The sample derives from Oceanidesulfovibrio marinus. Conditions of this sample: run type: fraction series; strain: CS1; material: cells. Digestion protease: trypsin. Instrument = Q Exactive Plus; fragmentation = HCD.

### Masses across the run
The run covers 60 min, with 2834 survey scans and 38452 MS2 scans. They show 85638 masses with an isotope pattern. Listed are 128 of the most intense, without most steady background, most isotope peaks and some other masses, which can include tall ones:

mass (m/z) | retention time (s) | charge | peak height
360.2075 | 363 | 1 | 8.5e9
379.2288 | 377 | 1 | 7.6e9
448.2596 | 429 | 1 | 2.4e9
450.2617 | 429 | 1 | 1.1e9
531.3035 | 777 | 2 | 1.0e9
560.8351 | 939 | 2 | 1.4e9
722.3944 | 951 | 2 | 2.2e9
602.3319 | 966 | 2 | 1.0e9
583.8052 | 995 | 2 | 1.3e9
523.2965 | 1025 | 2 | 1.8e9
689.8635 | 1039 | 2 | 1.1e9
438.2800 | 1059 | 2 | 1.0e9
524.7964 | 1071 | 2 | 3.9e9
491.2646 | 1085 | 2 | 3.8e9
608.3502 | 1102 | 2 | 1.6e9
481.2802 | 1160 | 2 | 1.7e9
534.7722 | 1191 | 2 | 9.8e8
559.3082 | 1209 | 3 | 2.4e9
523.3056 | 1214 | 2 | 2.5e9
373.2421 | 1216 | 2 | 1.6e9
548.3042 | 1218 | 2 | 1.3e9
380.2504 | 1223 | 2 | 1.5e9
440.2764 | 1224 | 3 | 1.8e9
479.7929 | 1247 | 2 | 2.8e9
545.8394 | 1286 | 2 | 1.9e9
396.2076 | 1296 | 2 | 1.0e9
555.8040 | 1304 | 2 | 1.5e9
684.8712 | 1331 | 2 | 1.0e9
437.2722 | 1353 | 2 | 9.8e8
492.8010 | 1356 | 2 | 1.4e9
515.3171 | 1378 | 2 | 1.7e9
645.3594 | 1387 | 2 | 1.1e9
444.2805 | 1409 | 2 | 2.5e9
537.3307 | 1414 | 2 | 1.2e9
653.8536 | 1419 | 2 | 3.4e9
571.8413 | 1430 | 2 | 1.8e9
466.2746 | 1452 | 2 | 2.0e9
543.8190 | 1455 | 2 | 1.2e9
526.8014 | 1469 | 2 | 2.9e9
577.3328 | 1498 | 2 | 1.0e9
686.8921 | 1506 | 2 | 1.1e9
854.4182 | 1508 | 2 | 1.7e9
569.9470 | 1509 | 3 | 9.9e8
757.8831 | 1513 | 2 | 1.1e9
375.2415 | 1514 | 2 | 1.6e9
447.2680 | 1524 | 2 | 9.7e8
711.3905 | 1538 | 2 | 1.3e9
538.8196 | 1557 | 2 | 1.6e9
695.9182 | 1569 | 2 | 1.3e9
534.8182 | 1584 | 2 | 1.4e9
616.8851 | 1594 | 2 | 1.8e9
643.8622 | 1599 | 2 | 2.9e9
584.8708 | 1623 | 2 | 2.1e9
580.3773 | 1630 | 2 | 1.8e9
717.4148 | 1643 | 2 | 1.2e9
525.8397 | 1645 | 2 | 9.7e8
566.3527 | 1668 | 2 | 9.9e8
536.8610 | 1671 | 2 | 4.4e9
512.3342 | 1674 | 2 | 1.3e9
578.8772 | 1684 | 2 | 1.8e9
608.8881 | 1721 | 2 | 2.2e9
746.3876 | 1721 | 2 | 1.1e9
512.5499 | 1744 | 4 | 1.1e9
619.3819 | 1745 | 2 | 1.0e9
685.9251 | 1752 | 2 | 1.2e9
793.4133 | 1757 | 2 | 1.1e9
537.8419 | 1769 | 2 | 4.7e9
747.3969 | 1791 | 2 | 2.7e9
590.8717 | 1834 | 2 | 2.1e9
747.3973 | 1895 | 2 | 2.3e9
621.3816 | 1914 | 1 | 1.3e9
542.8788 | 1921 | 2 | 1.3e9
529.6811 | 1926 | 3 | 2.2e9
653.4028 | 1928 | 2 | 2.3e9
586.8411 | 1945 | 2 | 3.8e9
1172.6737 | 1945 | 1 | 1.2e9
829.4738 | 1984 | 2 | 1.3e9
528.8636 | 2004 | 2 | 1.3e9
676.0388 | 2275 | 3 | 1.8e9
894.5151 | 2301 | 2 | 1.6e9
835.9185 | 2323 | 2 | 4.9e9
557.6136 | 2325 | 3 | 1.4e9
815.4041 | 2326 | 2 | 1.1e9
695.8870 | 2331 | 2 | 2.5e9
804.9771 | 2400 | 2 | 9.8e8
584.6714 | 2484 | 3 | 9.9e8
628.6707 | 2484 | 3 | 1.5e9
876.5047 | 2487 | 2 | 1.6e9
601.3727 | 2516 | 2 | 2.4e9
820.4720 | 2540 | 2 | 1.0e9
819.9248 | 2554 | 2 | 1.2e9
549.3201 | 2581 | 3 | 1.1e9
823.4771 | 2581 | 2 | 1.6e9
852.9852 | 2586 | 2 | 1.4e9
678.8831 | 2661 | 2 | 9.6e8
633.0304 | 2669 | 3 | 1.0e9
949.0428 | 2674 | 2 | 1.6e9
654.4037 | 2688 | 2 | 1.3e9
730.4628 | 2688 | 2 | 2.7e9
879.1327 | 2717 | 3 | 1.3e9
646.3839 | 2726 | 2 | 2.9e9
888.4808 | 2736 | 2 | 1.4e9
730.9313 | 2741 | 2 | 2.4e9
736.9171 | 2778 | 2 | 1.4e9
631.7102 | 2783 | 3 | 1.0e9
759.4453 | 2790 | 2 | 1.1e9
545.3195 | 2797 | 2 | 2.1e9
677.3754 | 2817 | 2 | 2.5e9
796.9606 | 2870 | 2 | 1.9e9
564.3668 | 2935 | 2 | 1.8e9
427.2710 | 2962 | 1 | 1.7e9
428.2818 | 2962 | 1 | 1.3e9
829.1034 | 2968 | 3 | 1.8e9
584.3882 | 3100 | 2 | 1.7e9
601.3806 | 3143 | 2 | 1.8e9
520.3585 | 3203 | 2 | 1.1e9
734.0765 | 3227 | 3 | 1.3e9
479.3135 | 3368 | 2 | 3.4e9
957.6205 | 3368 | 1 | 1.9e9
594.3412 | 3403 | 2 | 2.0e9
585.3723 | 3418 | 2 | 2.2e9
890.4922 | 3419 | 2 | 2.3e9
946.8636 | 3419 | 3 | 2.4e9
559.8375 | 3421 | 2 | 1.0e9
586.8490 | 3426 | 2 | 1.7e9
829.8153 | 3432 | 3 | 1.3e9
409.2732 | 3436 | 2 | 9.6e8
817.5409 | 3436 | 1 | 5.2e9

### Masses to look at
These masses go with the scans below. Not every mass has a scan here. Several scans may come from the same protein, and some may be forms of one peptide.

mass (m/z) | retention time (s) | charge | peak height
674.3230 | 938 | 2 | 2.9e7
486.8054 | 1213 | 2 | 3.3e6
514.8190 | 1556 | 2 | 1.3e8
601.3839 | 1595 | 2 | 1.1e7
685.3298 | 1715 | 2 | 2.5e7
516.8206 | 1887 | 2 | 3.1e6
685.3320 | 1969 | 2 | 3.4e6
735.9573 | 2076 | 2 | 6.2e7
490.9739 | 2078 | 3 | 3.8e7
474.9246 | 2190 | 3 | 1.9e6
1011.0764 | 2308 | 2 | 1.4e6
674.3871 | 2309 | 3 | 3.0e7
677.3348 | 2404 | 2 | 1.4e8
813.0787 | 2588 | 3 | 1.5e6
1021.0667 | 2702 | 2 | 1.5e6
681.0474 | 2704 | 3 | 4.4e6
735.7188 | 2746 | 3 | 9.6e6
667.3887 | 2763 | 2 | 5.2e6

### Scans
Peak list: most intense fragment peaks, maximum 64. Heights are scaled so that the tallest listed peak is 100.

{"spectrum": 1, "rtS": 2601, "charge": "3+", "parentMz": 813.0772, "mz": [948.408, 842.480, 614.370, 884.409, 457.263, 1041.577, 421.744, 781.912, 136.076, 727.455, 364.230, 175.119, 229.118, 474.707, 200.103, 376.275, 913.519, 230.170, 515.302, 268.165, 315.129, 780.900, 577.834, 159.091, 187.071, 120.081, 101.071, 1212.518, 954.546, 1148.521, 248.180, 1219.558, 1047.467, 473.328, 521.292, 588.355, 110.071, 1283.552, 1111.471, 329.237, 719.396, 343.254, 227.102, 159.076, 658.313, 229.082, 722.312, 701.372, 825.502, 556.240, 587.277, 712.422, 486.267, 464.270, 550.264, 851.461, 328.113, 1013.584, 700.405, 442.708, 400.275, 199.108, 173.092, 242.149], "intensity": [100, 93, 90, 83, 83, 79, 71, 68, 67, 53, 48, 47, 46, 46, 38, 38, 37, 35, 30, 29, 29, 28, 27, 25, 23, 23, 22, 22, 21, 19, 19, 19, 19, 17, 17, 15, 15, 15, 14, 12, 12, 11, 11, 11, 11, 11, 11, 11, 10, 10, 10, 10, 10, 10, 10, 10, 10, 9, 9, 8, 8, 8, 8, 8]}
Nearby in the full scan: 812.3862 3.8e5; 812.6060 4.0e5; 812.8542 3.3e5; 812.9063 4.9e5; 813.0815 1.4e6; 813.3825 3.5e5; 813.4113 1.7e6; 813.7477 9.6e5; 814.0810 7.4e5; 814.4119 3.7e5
Sequence: [+229.1629]-AVDVLDAQIATYPEGDM[+15.9949]VER [0.98]
Assigned peaks: y1+ 175.119; y4+ 550.264; y6+ 722.312; y8+ 948.408; y8++ 474.707; y9+ 1111.471; y9++ 556.240; y10+ 1212.518; y11+ 1283.552; b2+ 400.275; b3+ 515.302; b4+ 614.370; b5+ 727.455; b6+ 842.480; b7+ 913.519; b8+ 1041.577; y4-CH4SO+ 486.267; y6-CH4SO+ 658.313; y8-CH4SO+ 884.409; y8-CH4SO++ 442.708; y9-CH4SO+ 1047.467; y10-CH4SO+ 1148.521; y11-CH4SO+ 1219.558; a8+ 1013.584; internal DA-CO 159.076; internal AT 173.092; internal DA 187.071; internal PE-CO 199.108; internal AQ 200.103; internal PE 227.102; internal LD 229.118; internal QI 242.149; internal DAQ 315.129; Q immonium 101.071; Y immonium 136.076; tag ion 230.170

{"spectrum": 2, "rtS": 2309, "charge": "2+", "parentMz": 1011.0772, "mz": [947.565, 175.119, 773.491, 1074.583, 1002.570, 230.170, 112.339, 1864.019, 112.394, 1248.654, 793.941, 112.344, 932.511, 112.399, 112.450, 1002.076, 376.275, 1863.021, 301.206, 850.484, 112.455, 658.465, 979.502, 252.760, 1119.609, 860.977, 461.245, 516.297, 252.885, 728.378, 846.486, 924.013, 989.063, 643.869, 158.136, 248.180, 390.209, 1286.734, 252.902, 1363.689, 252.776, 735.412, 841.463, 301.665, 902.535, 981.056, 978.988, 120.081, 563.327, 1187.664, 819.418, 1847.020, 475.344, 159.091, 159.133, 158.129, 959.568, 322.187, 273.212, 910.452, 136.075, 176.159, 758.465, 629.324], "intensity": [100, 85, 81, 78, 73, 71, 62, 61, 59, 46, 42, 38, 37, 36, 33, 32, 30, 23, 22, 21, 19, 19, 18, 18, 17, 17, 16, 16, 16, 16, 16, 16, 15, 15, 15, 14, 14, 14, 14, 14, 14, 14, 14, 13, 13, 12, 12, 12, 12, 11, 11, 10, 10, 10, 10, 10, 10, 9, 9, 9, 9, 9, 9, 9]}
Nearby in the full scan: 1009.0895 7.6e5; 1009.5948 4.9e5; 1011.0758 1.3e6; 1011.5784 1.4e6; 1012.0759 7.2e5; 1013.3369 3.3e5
Sequence: [+229.1629]-AK[+229.1629]DEGDIVTAQLFR [0.99]
Assigned peaks: y1+ 175.119; y2+ 322.187; y4+ 563.327; y6+ 735.412; y8+ 947.565; y10+ 1119.609; y11+ 1248.654; y12+ 1363.689; y13++ 860.977; b1+ 301.206; b2+ 658.465; b3+ 773.491; b4+ 902.535; b6+ 1074.583; b7+ 1187.664; b8+ 1286.734; b8++ 643.869; b11++ 793.941; b12++ 850.484; b13+ 1847.020; b13++ 924.013; a1+ 273.212; p-H2O++ 1002.076; p-NH3++ 1002.570; F immonium 120.081; tag ion 230.170

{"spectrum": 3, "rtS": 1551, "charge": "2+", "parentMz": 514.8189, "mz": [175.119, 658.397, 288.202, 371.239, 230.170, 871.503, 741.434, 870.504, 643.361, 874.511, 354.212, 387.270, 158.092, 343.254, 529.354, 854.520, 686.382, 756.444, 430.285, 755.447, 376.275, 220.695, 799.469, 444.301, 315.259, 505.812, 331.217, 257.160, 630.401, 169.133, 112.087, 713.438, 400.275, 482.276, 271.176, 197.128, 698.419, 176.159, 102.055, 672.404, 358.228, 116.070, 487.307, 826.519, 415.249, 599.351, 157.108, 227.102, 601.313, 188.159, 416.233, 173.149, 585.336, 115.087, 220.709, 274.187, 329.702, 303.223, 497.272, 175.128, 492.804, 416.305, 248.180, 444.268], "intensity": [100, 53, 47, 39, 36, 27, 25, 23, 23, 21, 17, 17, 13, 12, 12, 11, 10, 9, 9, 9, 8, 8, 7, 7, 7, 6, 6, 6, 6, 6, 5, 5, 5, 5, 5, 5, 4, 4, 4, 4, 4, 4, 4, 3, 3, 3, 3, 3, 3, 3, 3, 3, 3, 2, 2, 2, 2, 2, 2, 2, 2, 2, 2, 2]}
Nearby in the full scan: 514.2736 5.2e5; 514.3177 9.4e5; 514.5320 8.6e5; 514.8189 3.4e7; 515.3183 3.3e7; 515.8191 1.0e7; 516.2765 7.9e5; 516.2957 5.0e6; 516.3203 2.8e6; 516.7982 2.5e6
Sequence: [+229.1629]-LSVEPVR [0.99]
Assigned peaks: y1+ 175.119; y2+ 274.187; y3+ 371.239; y5+ 599.351; y6+ 686.382; b1+ 343.254; b2+ 430.285; b3+ 529.354; b4+ 658.397; b5+ 755.447; b6+ 854.520; y1-H2O+ 157.108; y1-NH3+ 158.092; y2-NH3+ 257.160; y3-NH3+ 354.212; y4-H2O+ 482.276; a1+ 315.259; a4+ 630.401; a6+ 826.519; p-H2O++ 505.812; internal PV-CO 169.133; internal PV 197.128; internal EP 227.102; E immonium 102.055; R-NH3 immonium 112.087; tag ion 230.170

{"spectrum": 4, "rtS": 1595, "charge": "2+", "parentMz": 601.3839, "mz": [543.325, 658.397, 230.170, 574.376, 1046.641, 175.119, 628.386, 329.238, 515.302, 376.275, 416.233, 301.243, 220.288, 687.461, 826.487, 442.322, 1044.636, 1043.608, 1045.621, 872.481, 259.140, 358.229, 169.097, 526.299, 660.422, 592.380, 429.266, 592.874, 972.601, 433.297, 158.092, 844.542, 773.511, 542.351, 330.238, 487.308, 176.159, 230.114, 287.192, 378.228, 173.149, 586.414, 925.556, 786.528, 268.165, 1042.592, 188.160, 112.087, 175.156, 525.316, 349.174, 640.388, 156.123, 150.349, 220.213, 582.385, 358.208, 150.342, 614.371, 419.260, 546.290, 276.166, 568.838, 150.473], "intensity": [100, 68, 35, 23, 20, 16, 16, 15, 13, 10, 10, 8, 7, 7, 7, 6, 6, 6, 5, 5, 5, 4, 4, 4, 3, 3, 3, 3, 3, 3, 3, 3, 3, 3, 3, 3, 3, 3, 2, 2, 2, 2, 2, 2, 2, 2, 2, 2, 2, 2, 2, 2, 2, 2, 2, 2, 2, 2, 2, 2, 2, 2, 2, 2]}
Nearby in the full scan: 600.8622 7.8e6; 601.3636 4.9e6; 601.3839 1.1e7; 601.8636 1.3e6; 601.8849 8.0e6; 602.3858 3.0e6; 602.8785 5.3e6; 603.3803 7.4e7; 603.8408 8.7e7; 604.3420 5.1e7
Sequence: [+229.1629]-QALGLNK[+229.1629] [0.90]
Assigned peaks: y1+ 376.275; y4+ 660.422; y5+ 773.511; y6+ 844.542; b1+ 358.229; b2+ 429.266; b3+ 542.351; b6+ 826.487; b3-NH3+ 525.316; a1+ 330.238; p-H2O++ 592.380; p-NH3++ 592.874; tag ion 230.170
Looks chimeric with: [+229.1629]-VLTDPAVTR (2+, m/z 600.86): y1+ 175.119; y2+ 276.166; b2+ 442.322; y5+ 543.325; b4+ 658.397; y8+ 872.481; b7+ 925.556

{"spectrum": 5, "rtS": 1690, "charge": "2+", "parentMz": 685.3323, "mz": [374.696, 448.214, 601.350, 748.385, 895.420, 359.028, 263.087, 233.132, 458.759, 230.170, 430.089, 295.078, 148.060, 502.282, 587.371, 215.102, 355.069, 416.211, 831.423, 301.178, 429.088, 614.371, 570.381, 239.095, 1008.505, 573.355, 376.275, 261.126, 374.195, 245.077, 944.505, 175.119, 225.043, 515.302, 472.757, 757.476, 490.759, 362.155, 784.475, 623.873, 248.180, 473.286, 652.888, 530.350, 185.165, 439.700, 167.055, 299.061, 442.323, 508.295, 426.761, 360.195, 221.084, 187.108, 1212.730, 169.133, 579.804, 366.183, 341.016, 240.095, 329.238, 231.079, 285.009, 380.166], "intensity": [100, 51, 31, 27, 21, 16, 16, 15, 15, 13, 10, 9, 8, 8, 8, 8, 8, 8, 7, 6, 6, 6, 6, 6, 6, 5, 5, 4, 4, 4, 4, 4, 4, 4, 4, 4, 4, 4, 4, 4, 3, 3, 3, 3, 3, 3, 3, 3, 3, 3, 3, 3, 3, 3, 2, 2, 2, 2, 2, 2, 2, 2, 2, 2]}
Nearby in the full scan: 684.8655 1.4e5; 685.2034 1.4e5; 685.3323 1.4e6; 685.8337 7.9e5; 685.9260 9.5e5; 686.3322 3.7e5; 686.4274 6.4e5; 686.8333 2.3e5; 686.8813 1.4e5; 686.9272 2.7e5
Sequence: [+229.1629]-ASNVM[+15.9949]M[+15.9949]IVDE [0.99]
Assigned peaks: y1+ 148.060; y2+ 263.087; y3+ 362.155; b3+ 502.282; b4+ 601.350; b5+ 748.385; b6+ 895.420; b7+ 1008.505; y2-H2O+ 245.077; b6-CH4SO+ 831.423; b7-CH4SO+ 944.505; a4+ 573.355; internal M[+15.9949]IV 360.195; tag ion 230.170
Looks chimeric with: [+229.1629]-GEVVAVGPGK[+229.1629] (2+, m/z 685.93): y1+ 376.275; b3+ 515.302; y3+ 530.350; y4+ 587.371; b4+ 614.371; y6+ 757.476; b6+ 784.475

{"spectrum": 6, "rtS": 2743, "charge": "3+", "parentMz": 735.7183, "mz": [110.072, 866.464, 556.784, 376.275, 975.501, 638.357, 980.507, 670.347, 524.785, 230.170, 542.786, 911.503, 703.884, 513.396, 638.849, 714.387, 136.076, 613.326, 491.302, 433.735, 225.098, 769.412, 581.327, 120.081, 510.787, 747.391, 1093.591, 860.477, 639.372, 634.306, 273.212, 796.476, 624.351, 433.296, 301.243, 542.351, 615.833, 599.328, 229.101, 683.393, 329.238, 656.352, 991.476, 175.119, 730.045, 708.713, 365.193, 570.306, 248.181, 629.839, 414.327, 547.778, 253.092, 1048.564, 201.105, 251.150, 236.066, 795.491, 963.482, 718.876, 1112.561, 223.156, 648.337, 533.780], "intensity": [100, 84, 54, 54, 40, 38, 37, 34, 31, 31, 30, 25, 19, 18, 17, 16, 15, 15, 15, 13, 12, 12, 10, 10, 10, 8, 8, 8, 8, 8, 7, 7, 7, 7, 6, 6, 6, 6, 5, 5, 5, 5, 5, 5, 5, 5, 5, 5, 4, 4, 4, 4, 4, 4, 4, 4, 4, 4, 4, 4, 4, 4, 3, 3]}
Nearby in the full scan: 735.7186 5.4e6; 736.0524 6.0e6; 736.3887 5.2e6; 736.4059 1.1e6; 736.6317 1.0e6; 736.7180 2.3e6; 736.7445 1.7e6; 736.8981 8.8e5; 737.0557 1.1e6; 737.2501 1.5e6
Sequence: [+229.1629]-M[+15.9949]QELLDHLNPMFDK[+229.1629] [0.99]
Assigned peaks: y1+ 376.275; y2+ 491.302; y4+ 769.412; y5+ 866.464; y5++ 433.735; y6+ 980.507; y7+ 1093.591; y8++ 615.833; b3+ 634.306; b4+ 747.391; b5+ 860.477; b6+ 975.501; b7+ 1112.561; b7++ 556.784; b8++ 613.326; b9++ 670.347; b10++ 718.876; y6-NH3+ 963.482; b3-CH4SO+ 570.306; b4-CH4SO+ 683.393; b5-CH4SO+ 796.476; b6-CH4SO+ 911.503; b7-CH4SO+ 1048.564; b7-H2O++ 547.778; p-CH4SO+++ 714.387; p-NH3+++ 730.045; internal PM-CO 201.105; internal HL-CO 223.156; internal DH-CO 225.098; internal PM 229.101; internal HL 251.150; internal DH 253.092; internal HLN 365.193; H immonium 110.072; F immonium 120.081; tag ion 230.170

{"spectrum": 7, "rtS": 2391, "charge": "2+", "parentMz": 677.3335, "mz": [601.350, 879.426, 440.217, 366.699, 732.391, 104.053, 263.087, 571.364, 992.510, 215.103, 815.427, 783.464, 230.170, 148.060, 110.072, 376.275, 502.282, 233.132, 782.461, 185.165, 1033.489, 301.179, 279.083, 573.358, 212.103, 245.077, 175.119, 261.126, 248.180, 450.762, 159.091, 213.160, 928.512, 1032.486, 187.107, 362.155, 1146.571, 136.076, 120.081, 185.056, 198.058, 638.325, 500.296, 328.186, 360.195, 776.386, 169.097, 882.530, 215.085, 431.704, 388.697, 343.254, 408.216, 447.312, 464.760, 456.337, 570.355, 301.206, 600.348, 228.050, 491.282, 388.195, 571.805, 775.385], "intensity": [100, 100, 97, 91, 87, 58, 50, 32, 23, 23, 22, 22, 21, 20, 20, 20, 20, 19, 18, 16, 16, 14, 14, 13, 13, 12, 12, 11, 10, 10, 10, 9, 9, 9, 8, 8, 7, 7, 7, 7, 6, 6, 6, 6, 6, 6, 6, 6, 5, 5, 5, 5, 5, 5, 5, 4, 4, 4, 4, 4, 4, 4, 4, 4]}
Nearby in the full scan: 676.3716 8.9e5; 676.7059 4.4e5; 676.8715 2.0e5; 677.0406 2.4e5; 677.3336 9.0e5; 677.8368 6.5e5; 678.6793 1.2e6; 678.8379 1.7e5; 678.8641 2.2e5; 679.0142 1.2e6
Against scan 5, this peptide measures about 16.00 Da lighter. Shared peaks include scan 5's b3+, b4+, y1+, y2+ and y3+. Moved by the same mass: scan 5's b5+ to 732.391, b6+ to 879.426, b7+ to 992.510.
Sequence: [+229.1629]-ASNVMM[+15.9949]IVDE [0.99]
Assigned peaks: y1+ 148.060; y2+ 263.087; y3+ 362.155; b1+ 301.206; b3+ 502.282; b4+ 601.350; b5+ 732.391; b6+ 879.426; b7+ 992.510; y2-H2O+ 245.077; b6-CH4SO+ 815.427; b7-CH4SO+ 928.512; a4+ 573.358; internal IV-CO 185.165; internal VD-CO 187.107; internal IV 213.160; internal VD 215.103; internal M[+15.9949]I-CO 233.132; internal M[+15.9949]I 261.126; internal MM[+15.9949] 279.083; internal IVD 328.186; internal M[+15.9949]IV 360.195; M immonium 104.053; tag ion 230.170
Looks chimeric with: [+229.1629]-ILDPNVLGAEHYQTAR (3+, m/z 676.04): y1+ 175.119; b2+ 456.337; b3+ 571.364; y5+ 638.325; y6+ 775.385; b5+ 782.461; y9+ 1032.486

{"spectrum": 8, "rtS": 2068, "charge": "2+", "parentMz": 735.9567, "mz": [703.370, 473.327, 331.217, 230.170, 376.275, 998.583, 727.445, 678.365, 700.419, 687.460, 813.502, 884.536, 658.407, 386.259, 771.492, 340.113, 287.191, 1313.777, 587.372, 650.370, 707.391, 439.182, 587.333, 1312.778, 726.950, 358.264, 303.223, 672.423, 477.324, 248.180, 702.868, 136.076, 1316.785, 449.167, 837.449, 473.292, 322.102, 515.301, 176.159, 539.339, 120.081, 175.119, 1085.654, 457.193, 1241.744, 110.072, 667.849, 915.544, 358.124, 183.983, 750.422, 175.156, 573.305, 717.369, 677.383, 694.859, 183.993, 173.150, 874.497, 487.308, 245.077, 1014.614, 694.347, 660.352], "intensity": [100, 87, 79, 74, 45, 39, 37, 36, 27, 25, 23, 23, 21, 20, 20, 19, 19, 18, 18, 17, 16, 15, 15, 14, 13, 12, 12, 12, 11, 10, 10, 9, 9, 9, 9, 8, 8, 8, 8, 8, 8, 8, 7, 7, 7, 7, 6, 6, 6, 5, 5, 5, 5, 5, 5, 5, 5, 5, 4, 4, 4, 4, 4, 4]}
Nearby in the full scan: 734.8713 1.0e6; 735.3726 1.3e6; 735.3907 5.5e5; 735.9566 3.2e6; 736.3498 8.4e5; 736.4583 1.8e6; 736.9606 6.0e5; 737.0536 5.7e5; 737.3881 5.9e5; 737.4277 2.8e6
Sequence: [+229.1629]-GVSNILANPK[+229.1629] [0.99]
Assigned peaks: y1+ 376.275; y2+ 473.327; y3+ 587.372; y4+ 658.407; y5+ 771.492; y8+ 1085.654; b1+ 287.191; b2+ 386.259; b3+ 473.292; b4+ 587.333; b5+ 700.419; b6+ 813.502; b7+ 884.536; b8+ 998.583; a2+ 358.264; a5+ 672.423; p-H2O++ 726.950; p-NH3++ 727.445; tag ion 230.170

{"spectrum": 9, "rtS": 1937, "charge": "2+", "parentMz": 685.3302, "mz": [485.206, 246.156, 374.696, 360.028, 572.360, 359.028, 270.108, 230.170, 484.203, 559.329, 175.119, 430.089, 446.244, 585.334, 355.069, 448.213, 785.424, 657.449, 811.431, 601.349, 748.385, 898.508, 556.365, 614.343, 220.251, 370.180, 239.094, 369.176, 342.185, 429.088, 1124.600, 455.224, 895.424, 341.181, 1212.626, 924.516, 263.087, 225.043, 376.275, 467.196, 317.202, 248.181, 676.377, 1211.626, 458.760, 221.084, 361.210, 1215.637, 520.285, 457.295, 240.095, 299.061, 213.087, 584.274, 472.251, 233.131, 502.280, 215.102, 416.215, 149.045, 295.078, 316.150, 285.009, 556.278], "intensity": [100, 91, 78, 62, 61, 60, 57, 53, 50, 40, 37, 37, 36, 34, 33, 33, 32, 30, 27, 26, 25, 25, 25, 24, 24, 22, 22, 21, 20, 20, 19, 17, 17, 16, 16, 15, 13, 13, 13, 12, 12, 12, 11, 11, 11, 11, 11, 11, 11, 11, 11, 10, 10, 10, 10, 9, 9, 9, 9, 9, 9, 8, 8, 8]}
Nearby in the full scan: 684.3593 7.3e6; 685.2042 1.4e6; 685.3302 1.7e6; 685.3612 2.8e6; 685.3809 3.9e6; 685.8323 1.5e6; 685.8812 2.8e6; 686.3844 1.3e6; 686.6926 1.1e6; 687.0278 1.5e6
The same precursor as scan 5, but 4 min later. The peaks in common include that scan's b3+, b4+, b5+, b6+ and y2+.
Sequence: [+229.1629]-ASNVM[+15.9949]M[+15.9949]IVDE [0.90]
Assigned peaks: y2+ 263.087; b3+ 502.280; b4+ 601.349; b5+ 748.385; b6+ 895.424; tag ion 230.170
Looks chimeric with: [+229.1629]-SELPELPEAR (2+, m/z 685.38): y1+ 175.119; y2+ 246.156; b2+ 446.244; y4+ 472.251; b3+ 559.329; y5+ 585.334; b5+ 785.424; y7+ 811.431; b6+ 898.508; y8+ 924.516; b8+ 1124.600

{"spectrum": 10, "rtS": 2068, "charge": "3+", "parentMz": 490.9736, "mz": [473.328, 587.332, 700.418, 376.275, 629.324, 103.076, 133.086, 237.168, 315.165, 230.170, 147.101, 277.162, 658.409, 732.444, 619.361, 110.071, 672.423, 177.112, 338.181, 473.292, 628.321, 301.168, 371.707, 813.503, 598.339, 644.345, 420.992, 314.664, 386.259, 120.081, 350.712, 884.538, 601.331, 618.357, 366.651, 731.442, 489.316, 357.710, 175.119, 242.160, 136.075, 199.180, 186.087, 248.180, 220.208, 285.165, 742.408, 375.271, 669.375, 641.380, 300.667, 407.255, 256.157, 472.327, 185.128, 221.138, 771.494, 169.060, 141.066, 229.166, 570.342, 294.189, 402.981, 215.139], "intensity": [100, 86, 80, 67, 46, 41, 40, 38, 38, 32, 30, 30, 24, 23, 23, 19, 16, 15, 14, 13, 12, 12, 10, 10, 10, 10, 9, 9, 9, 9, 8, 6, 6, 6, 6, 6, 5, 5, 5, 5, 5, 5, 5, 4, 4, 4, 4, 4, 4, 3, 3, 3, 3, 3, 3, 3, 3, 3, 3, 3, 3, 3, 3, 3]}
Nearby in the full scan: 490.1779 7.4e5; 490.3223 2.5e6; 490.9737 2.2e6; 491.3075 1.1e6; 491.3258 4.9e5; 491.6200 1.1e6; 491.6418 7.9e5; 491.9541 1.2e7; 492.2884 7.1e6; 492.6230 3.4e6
The same neutral mass as scan 8, in a different charge state and at about the same time. The peaks in common include that scan's b4+, b5+, b6+, b7+, y1+, y2+, y4+ and y5+.
Sequence: [+229.1629]-GVSNILANPK[+229.1629] [0.99]
Assigned peaks: y1+ 376.275; y2+ 473.328; y2++ 237.168; y3++ 294.189; y4+ 658.409; y5+ 771.494; b2+ 386.259; b3+ 473.292; b4+ 587.332; b5+ 700.418; b6+ 813.503; b7+ 884.538; y3-NH3+ 570.342; y4-NH3+ 641.380; a5+ 672.423; internal LA 185.128; internal AN 186.087; internal SNI 315.165; tag ion 230.170
Looks chimeric with: [+229.1629]-FDHILENK[+229.1629] (3+, m/z 491.95): y3+ 619.361; b3+ 629.324; y4+ 732.444; b4+ 742.408

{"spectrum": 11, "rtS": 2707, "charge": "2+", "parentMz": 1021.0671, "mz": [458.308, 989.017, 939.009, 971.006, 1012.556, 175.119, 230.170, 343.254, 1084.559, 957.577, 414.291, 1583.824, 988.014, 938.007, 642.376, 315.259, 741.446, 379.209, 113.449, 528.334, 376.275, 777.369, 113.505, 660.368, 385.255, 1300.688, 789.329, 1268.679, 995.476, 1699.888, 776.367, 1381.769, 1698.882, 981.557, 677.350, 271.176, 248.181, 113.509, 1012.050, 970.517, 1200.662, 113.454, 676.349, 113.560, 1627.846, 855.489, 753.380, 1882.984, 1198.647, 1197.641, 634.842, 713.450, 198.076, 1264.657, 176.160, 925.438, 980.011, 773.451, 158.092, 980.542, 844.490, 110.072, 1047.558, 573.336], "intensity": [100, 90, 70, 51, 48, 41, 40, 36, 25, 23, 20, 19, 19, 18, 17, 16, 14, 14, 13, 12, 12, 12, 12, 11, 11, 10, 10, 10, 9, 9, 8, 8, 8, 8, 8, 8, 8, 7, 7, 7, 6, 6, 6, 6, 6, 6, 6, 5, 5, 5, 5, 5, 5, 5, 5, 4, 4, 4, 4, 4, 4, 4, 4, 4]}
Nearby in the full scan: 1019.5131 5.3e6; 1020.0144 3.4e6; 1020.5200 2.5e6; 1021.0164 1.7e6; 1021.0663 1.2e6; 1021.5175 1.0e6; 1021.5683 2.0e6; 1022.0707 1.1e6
Sequence: [+229.1629]-LANNVNNDLAISDGILR [0.99]
Assigned peaks: y1+ 175.119; y4+ 458.308; y5+ 573.336; y6+ 660.368; y7+ 773.451; y8+ 844.490; y9+ 957.577; y12+ 1300.688; y15+ 1627.846; y16+ 1698.882; b1+ 343.254; b2+ 414.291; b3+ 528.334; b4+ 642.376; b5+ 741.446; b6+ 855.489; b8+ 1084.559; b9+ 1197.641; b10+ 1268.679; b11+ 1381.769; b13+ 1583.824; y1-NH3+ 158.092; y2-NH3+ 271.176; a1+ 315.259; a5+ 713.450; p-H2O++ 1012.050; p-NH3++ 1012.556; tag ion 230.170; b9+ M+1 1198.647; y16+ M+1 1699.888

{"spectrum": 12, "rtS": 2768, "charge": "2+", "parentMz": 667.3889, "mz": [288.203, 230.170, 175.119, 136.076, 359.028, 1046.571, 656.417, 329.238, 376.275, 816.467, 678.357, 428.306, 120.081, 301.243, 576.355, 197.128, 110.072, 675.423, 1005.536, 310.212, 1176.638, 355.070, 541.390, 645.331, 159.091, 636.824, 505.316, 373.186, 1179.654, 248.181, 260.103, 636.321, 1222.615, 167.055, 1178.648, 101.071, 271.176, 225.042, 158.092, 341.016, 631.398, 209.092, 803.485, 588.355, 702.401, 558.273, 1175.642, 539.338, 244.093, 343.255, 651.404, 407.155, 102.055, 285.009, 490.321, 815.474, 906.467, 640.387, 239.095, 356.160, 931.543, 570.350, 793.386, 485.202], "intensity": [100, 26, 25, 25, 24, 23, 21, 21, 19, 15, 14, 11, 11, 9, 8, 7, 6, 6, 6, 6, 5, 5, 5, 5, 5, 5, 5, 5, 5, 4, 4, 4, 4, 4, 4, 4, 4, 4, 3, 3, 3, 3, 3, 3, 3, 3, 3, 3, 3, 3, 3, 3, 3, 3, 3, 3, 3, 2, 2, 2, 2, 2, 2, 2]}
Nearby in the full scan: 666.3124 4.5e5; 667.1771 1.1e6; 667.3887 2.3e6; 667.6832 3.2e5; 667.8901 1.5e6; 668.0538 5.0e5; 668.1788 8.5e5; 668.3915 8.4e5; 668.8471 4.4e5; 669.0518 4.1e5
Sequence: [+229.1629]-VVLDFQDIR [0.99]
Assigned peaks: y1+ 175.119; y2+ 288.203; y5+ 678.357; y6+ 793.386; y7+ 906.467; y8+ 1005.536; b1+ 329.238; b2+ 428.306; b3+ 541.390; b4+ 656.417; b5+ 803.485; b6+ 931.543; b7+ 1046.571; y1-NH3+ 158.092; y2-NH3+ 271.176; a1+ 301.243; internal QD 244.093; Q immonium 101.071; F immonium 120.081; tag ion 230.170

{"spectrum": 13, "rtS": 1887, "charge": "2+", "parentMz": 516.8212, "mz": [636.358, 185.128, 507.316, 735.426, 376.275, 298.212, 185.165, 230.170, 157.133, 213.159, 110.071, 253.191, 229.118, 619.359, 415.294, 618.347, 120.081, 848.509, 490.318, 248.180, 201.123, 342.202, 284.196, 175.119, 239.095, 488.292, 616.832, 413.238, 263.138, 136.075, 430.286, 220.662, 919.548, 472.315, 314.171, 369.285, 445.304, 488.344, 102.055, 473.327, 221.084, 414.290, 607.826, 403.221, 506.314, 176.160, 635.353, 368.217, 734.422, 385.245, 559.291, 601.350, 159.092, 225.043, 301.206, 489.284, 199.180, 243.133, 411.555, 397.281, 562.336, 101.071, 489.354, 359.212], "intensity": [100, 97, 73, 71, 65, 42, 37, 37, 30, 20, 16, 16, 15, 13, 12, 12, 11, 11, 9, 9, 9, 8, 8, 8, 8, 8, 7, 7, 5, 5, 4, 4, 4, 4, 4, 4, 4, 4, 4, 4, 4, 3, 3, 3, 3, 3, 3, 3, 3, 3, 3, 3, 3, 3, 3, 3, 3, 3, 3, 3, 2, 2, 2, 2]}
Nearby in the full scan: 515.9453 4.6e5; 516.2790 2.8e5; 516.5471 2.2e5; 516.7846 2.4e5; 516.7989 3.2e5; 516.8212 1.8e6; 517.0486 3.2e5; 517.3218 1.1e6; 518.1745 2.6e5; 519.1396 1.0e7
Sequence: IAIVEMK[+229.1629] [0.99]
Assigned peaks: y1+ 376.275; y2+ 507.316; y3+ 636.358; y4+ 735.426; y4++ 368.217; y5+ 848.509; y6+ 919.548; b2+ 185.128; b3+ 298.212; b4+ 397.281; y3-H2O+ 618.347; y4-H2O++ 359.212; a2+ 157.133; a4+ 369.285; internal IV-CO 185.165; internal VE-CO 201.123; internal IV 213.159; internal VE 229.118; internal AIV 284.196; internal IVE 342.202; internal AIVE 413.238; E immonium 102.055; tag ion 230.170

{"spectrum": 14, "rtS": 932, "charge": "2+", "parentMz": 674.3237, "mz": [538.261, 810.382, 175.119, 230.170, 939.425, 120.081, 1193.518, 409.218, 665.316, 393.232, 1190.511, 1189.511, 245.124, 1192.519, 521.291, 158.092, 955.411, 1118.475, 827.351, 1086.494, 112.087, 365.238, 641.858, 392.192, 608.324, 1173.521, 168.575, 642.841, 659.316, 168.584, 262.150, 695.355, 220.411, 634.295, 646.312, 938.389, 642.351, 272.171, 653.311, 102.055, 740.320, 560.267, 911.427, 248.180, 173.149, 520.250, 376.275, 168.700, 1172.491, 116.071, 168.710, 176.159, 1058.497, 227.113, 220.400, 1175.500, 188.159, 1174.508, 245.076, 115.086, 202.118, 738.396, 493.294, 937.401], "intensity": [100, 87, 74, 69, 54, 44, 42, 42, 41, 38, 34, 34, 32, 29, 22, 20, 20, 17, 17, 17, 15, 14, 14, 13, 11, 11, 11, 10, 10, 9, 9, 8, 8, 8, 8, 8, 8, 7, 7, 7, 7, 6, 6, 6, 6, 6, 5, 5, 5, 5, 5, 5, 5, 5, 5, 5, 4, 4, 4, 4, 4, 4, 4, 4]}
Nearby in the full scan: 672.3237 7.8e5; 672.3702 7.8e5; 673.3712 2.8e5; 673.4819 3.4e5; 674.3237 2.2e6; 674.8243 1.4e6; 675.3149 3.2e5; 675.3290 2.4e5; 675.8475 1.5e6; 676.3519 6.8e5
Sequence: [+229.1629]-YQSSDEFSR [0.99]
Assigned peaks: y1+ 175.119; y2+ 262.150; y3+ 409.218; y4+ 538.261; y6+ 740.320; y7+ 827.351; y8+ 955.411; b1+ 393.232; b2+ 521.291; b3+ 608.324; b4+ 695.355; b5+ 810.382; b6+ 939.425; b7+ 1086.494; b8+ 1173.521; y1-NH3+ 158.092; y2-NH3+ 245.124; y3-NH3+ 392.192; y4-H2O+ 520.250; y8-H2O+ 937.401; y8-NH3+ 938.389; a1+ 365.238; a2+ 493.294; a6+ 911.427; a7+ 1058.497; p-H2O++ 665.316; internal DE 245.076; E immonium 102.055; R-NH3 immonium 112.087; F immonium 120.081; tag ion 230.170

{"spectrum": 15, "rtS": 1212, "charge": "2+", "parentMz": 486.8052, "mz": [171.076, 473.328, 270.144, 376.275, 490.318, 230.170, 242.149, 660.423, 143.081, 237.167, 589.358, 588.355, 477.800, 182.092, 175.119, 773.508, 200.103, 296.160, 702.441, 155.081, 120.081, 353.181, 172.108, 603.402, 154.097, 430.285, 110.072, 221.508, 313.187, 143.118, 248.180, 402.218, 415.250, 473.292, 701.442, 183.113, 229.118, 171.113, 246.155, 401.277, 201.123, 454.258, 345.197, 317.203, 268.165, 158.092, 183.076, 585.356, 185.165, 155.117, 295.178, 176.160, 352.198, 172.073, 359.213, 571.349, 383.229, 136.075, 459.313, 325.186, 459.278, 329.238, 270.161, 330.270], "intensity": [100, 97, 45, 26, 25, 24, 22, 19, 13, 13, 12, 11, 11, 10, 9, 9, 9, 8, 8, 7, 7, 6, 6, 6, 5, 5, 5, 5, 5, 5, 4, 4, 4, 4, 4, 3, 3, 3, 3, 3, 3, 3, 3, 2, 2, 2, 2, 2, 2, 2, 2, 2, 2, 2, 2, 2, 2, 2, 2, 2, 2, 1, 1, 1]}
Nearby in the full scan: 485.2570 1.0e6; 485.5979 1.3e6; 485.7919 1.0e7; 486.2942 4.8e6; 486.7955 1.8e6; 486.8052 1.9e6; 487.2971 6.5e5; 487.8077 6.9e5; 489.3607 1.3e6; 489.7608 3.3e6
Against scan 4, the neutral mass is about 229.16 Da lighter. The peaks in common include that scan's y1+, y4+ and y5+. Shifted by that mass: scan 4's b2+ to 200.103, b3+ to 313.187.
Sequence: QALGLNK[+229.1629] [0.99]
Assigned peaks: y1+ 376.275; y2+ 490.318; y3+ 603.402; y4+ 660.423; y5+ 773.508; b2+ 200.103; b3+ 313.187; y2-NH3+ 473.292; b2-H2O+ 182.092; b2-NH3+ 183.076; b3-H2O+ 295.178; b3-NH3+ 296.160; b4-H2O+ 352.198; b4-NH3+ 353.181; a2+ 172.108; p-H2O++ 477.800; internal ALG 242.149; tag ion 230.170

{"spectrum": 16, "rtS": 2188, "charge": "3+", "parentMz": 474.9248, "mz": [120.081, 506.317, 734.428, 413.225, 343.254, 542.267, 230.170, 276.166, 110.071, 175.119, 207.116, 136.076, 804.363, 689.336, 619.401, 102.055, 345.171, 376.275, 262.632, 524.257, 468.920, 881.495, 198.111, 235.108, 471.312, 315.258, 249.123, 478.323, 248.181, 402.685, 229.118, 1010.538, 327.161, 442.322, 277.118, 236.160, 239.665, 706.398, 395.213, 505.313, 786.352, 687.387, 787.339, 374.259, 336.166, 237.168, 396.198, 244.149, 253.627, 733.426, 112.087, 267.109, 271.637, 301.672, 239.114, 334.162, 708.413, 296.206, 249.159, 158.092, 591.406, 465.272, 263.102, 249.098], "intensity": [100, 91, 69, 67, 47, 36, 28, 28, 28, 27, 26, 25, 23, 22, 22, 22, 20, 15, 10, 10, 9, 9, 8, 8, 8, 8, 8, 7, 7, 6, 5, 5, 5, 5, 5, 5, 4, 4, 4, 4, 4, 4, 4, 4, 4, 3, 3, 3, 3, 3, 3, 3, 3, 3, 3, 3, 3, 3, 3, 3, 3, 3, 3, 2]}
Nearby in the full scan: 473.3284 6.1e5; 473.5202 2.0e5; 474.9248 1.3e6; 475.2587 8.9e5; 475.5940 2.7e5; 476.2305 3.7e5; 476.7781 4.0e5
Sequence: [+229.1629]-LYIDFEHTR [0.99]
Assigned peaks: y1+ 175.119; y2+ 276.166; y3+ 413.225; y3++ 207.116; y4+ 542.267; y4++ 271.637; y5+ 689.336; y5++ 345.171; y6+ 804.363; y6++ 402.685; b1+ 343.254; b2+ 506.317; b3+ 619.401; b4+ 734.428; b5+ 881.495; b6+ 1010.538; y1-NH3+ 158.092; y3-H2O+ 395.213; y3-NH3+ 396.198; y3-H2O++ 198.111; y4-H2O+ 524.257; y4-H2O++ 262.632; y5-H2O++ 336.166; y6-H2O+ 786.352; y6-NH3+ 787.339; a1+ 315.258; a2+ 478.323; a3+ 591.406; p-H2O+++ 468.920; internal ID 229.118; internal DF-CO 235.108; internal HT 239.114; internal EH-H2O 249.098; internal FE-CO 249.123; internal DF 263.102; internal EH 267.109; internal FE 277.118; E immonium 102.055; H immonium 110.071; R-NH3 immonium 112.087; F immonium 120.081; Y immonium 136.076; tag ion 230.170

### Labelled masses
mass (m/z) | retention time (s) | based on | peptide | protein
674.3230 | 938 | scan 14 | [+229.1629]-YQSSDEFSR | N-acetylmuramoyl-L-alanine amidase (A0A6P1ZKT7)
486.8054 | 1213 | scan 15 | QALGLNK[+229.1629] | Polysaccharide biosynthesis tyrosine autokinase (A0ABX6NK86)
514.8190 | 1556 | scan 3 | [+229.1629]-LSVEPVR | Polysaccharide biosynthesis tyrosine autokinase (A0ABX6NK86)
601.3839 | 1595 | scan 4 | [+229.1629]-QALGLNK[+229.1629] | Polysaccharide biosynthesis tyrosine autokinase (A0ABX6NK86)
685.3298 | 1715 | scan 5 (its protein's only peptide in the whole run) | [+229.1629]-ASNVM[+15.9949]M[+15.9949]IVDE | Transporter (A0A6P1ZIP5) (rests on one peptide)
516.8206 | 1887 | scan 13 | IAIVEMK[+229.1629] | Bacterioferritin (A0A6P1ZNE3)
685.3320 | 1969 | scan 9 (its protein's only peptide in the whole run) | [+229.1629]-ASNVM[+15.9949]M[+15.9949]IVDE | Transporter (A0A6P1ZIP5) (rests on one peptide)
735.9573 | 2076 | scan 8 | [+229.1629]-GVSNILANPK[+229.1629] | Polysaccharide biosynthesis tyrosine autokinase (A0ABX6NK86)
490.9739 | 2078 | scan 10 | [+229.1629]-GVSNILANPK[+229.1629] | Polysaccharide biosynthesis tyrosine autokinase (A0ABX6NK86)
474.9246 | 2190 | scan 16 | [+229.1629]-LYIDFEHTR | N-acetylmuramoyl-L-alanine amidase (A0A6P1ZKT7)
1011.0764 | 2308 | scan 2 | [+229.1629]-AK[+229.1629]DEGDIVTAQLFR | Bacterioferritin (A0A6P1ZNE3)
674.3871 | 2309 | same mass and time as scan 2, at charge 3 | [+229.1629]-AK[+229.1629]DEGDIVTAQLFR | Bacterioferritin (A0A6P1ZNE3)
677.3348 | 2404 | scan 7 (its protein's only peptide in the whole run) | [+229.1629]-ASNVMM[+15.9949]IVDE | Transporter (A0A6P1ZIP5) (rests on one peptide)
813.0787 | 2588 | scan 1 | [+229.1629]-AVDVLDAQIATYPEGDM[+15.9949]VER | N-acetylmuramoyl-L-alanine amidase (A0A6P1ZKT7)
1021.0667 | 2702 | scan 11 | [+229.1629]-LANNVNNDLAISDGILR | N-acetylmuramoyl-L-alanine amidase (A0A6P1ZKT7)
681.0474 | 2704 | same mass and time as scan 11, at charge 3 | [+229.1629]-LANNVNNDLAISDGILR | N-acetylmuramoyl-L-alanine amidase (A0A6P1ZKT7)
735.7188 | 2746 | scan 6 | [+229.1629]-M[+15.9949]QELLDHLNPMFDK[+229.1629] | Polysaccharide biosynthesis tyrosine autokinase (A0ABX6NK86)
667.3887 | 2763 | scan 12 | [+229.1629]-VVLDFQDIR | N-acetylmuramoyl-L-alanine amidase (A0A6P1ZKT7)

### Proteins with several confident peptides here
- Scans 1, 11, 12, 14 and 16: 5 peptides of N-acetylmuramoyl-L-alanine amidase (DQK91_03325, A0A6P1ZKT7). These scans cover residues 147-166, 226-234, 262-287 and 301-309 of its 649 residues.
- Scans 2 and 13: 2 peptides of Bacterioferritin (DQK91_04480, A0A6P1ZNE3). These scans cover residues 51-57 and 111-124 of its 142 residues.
- Scans 3, 4, 6, 8, 10 and 15: 4 peptides of Polysaccharide biosynthesis tyrosine autokinase (E8L03_20185, A0ABX6NK86). These scans cover residues 165-171, 384-390, 593-602 and 638-651 of its 750 residues.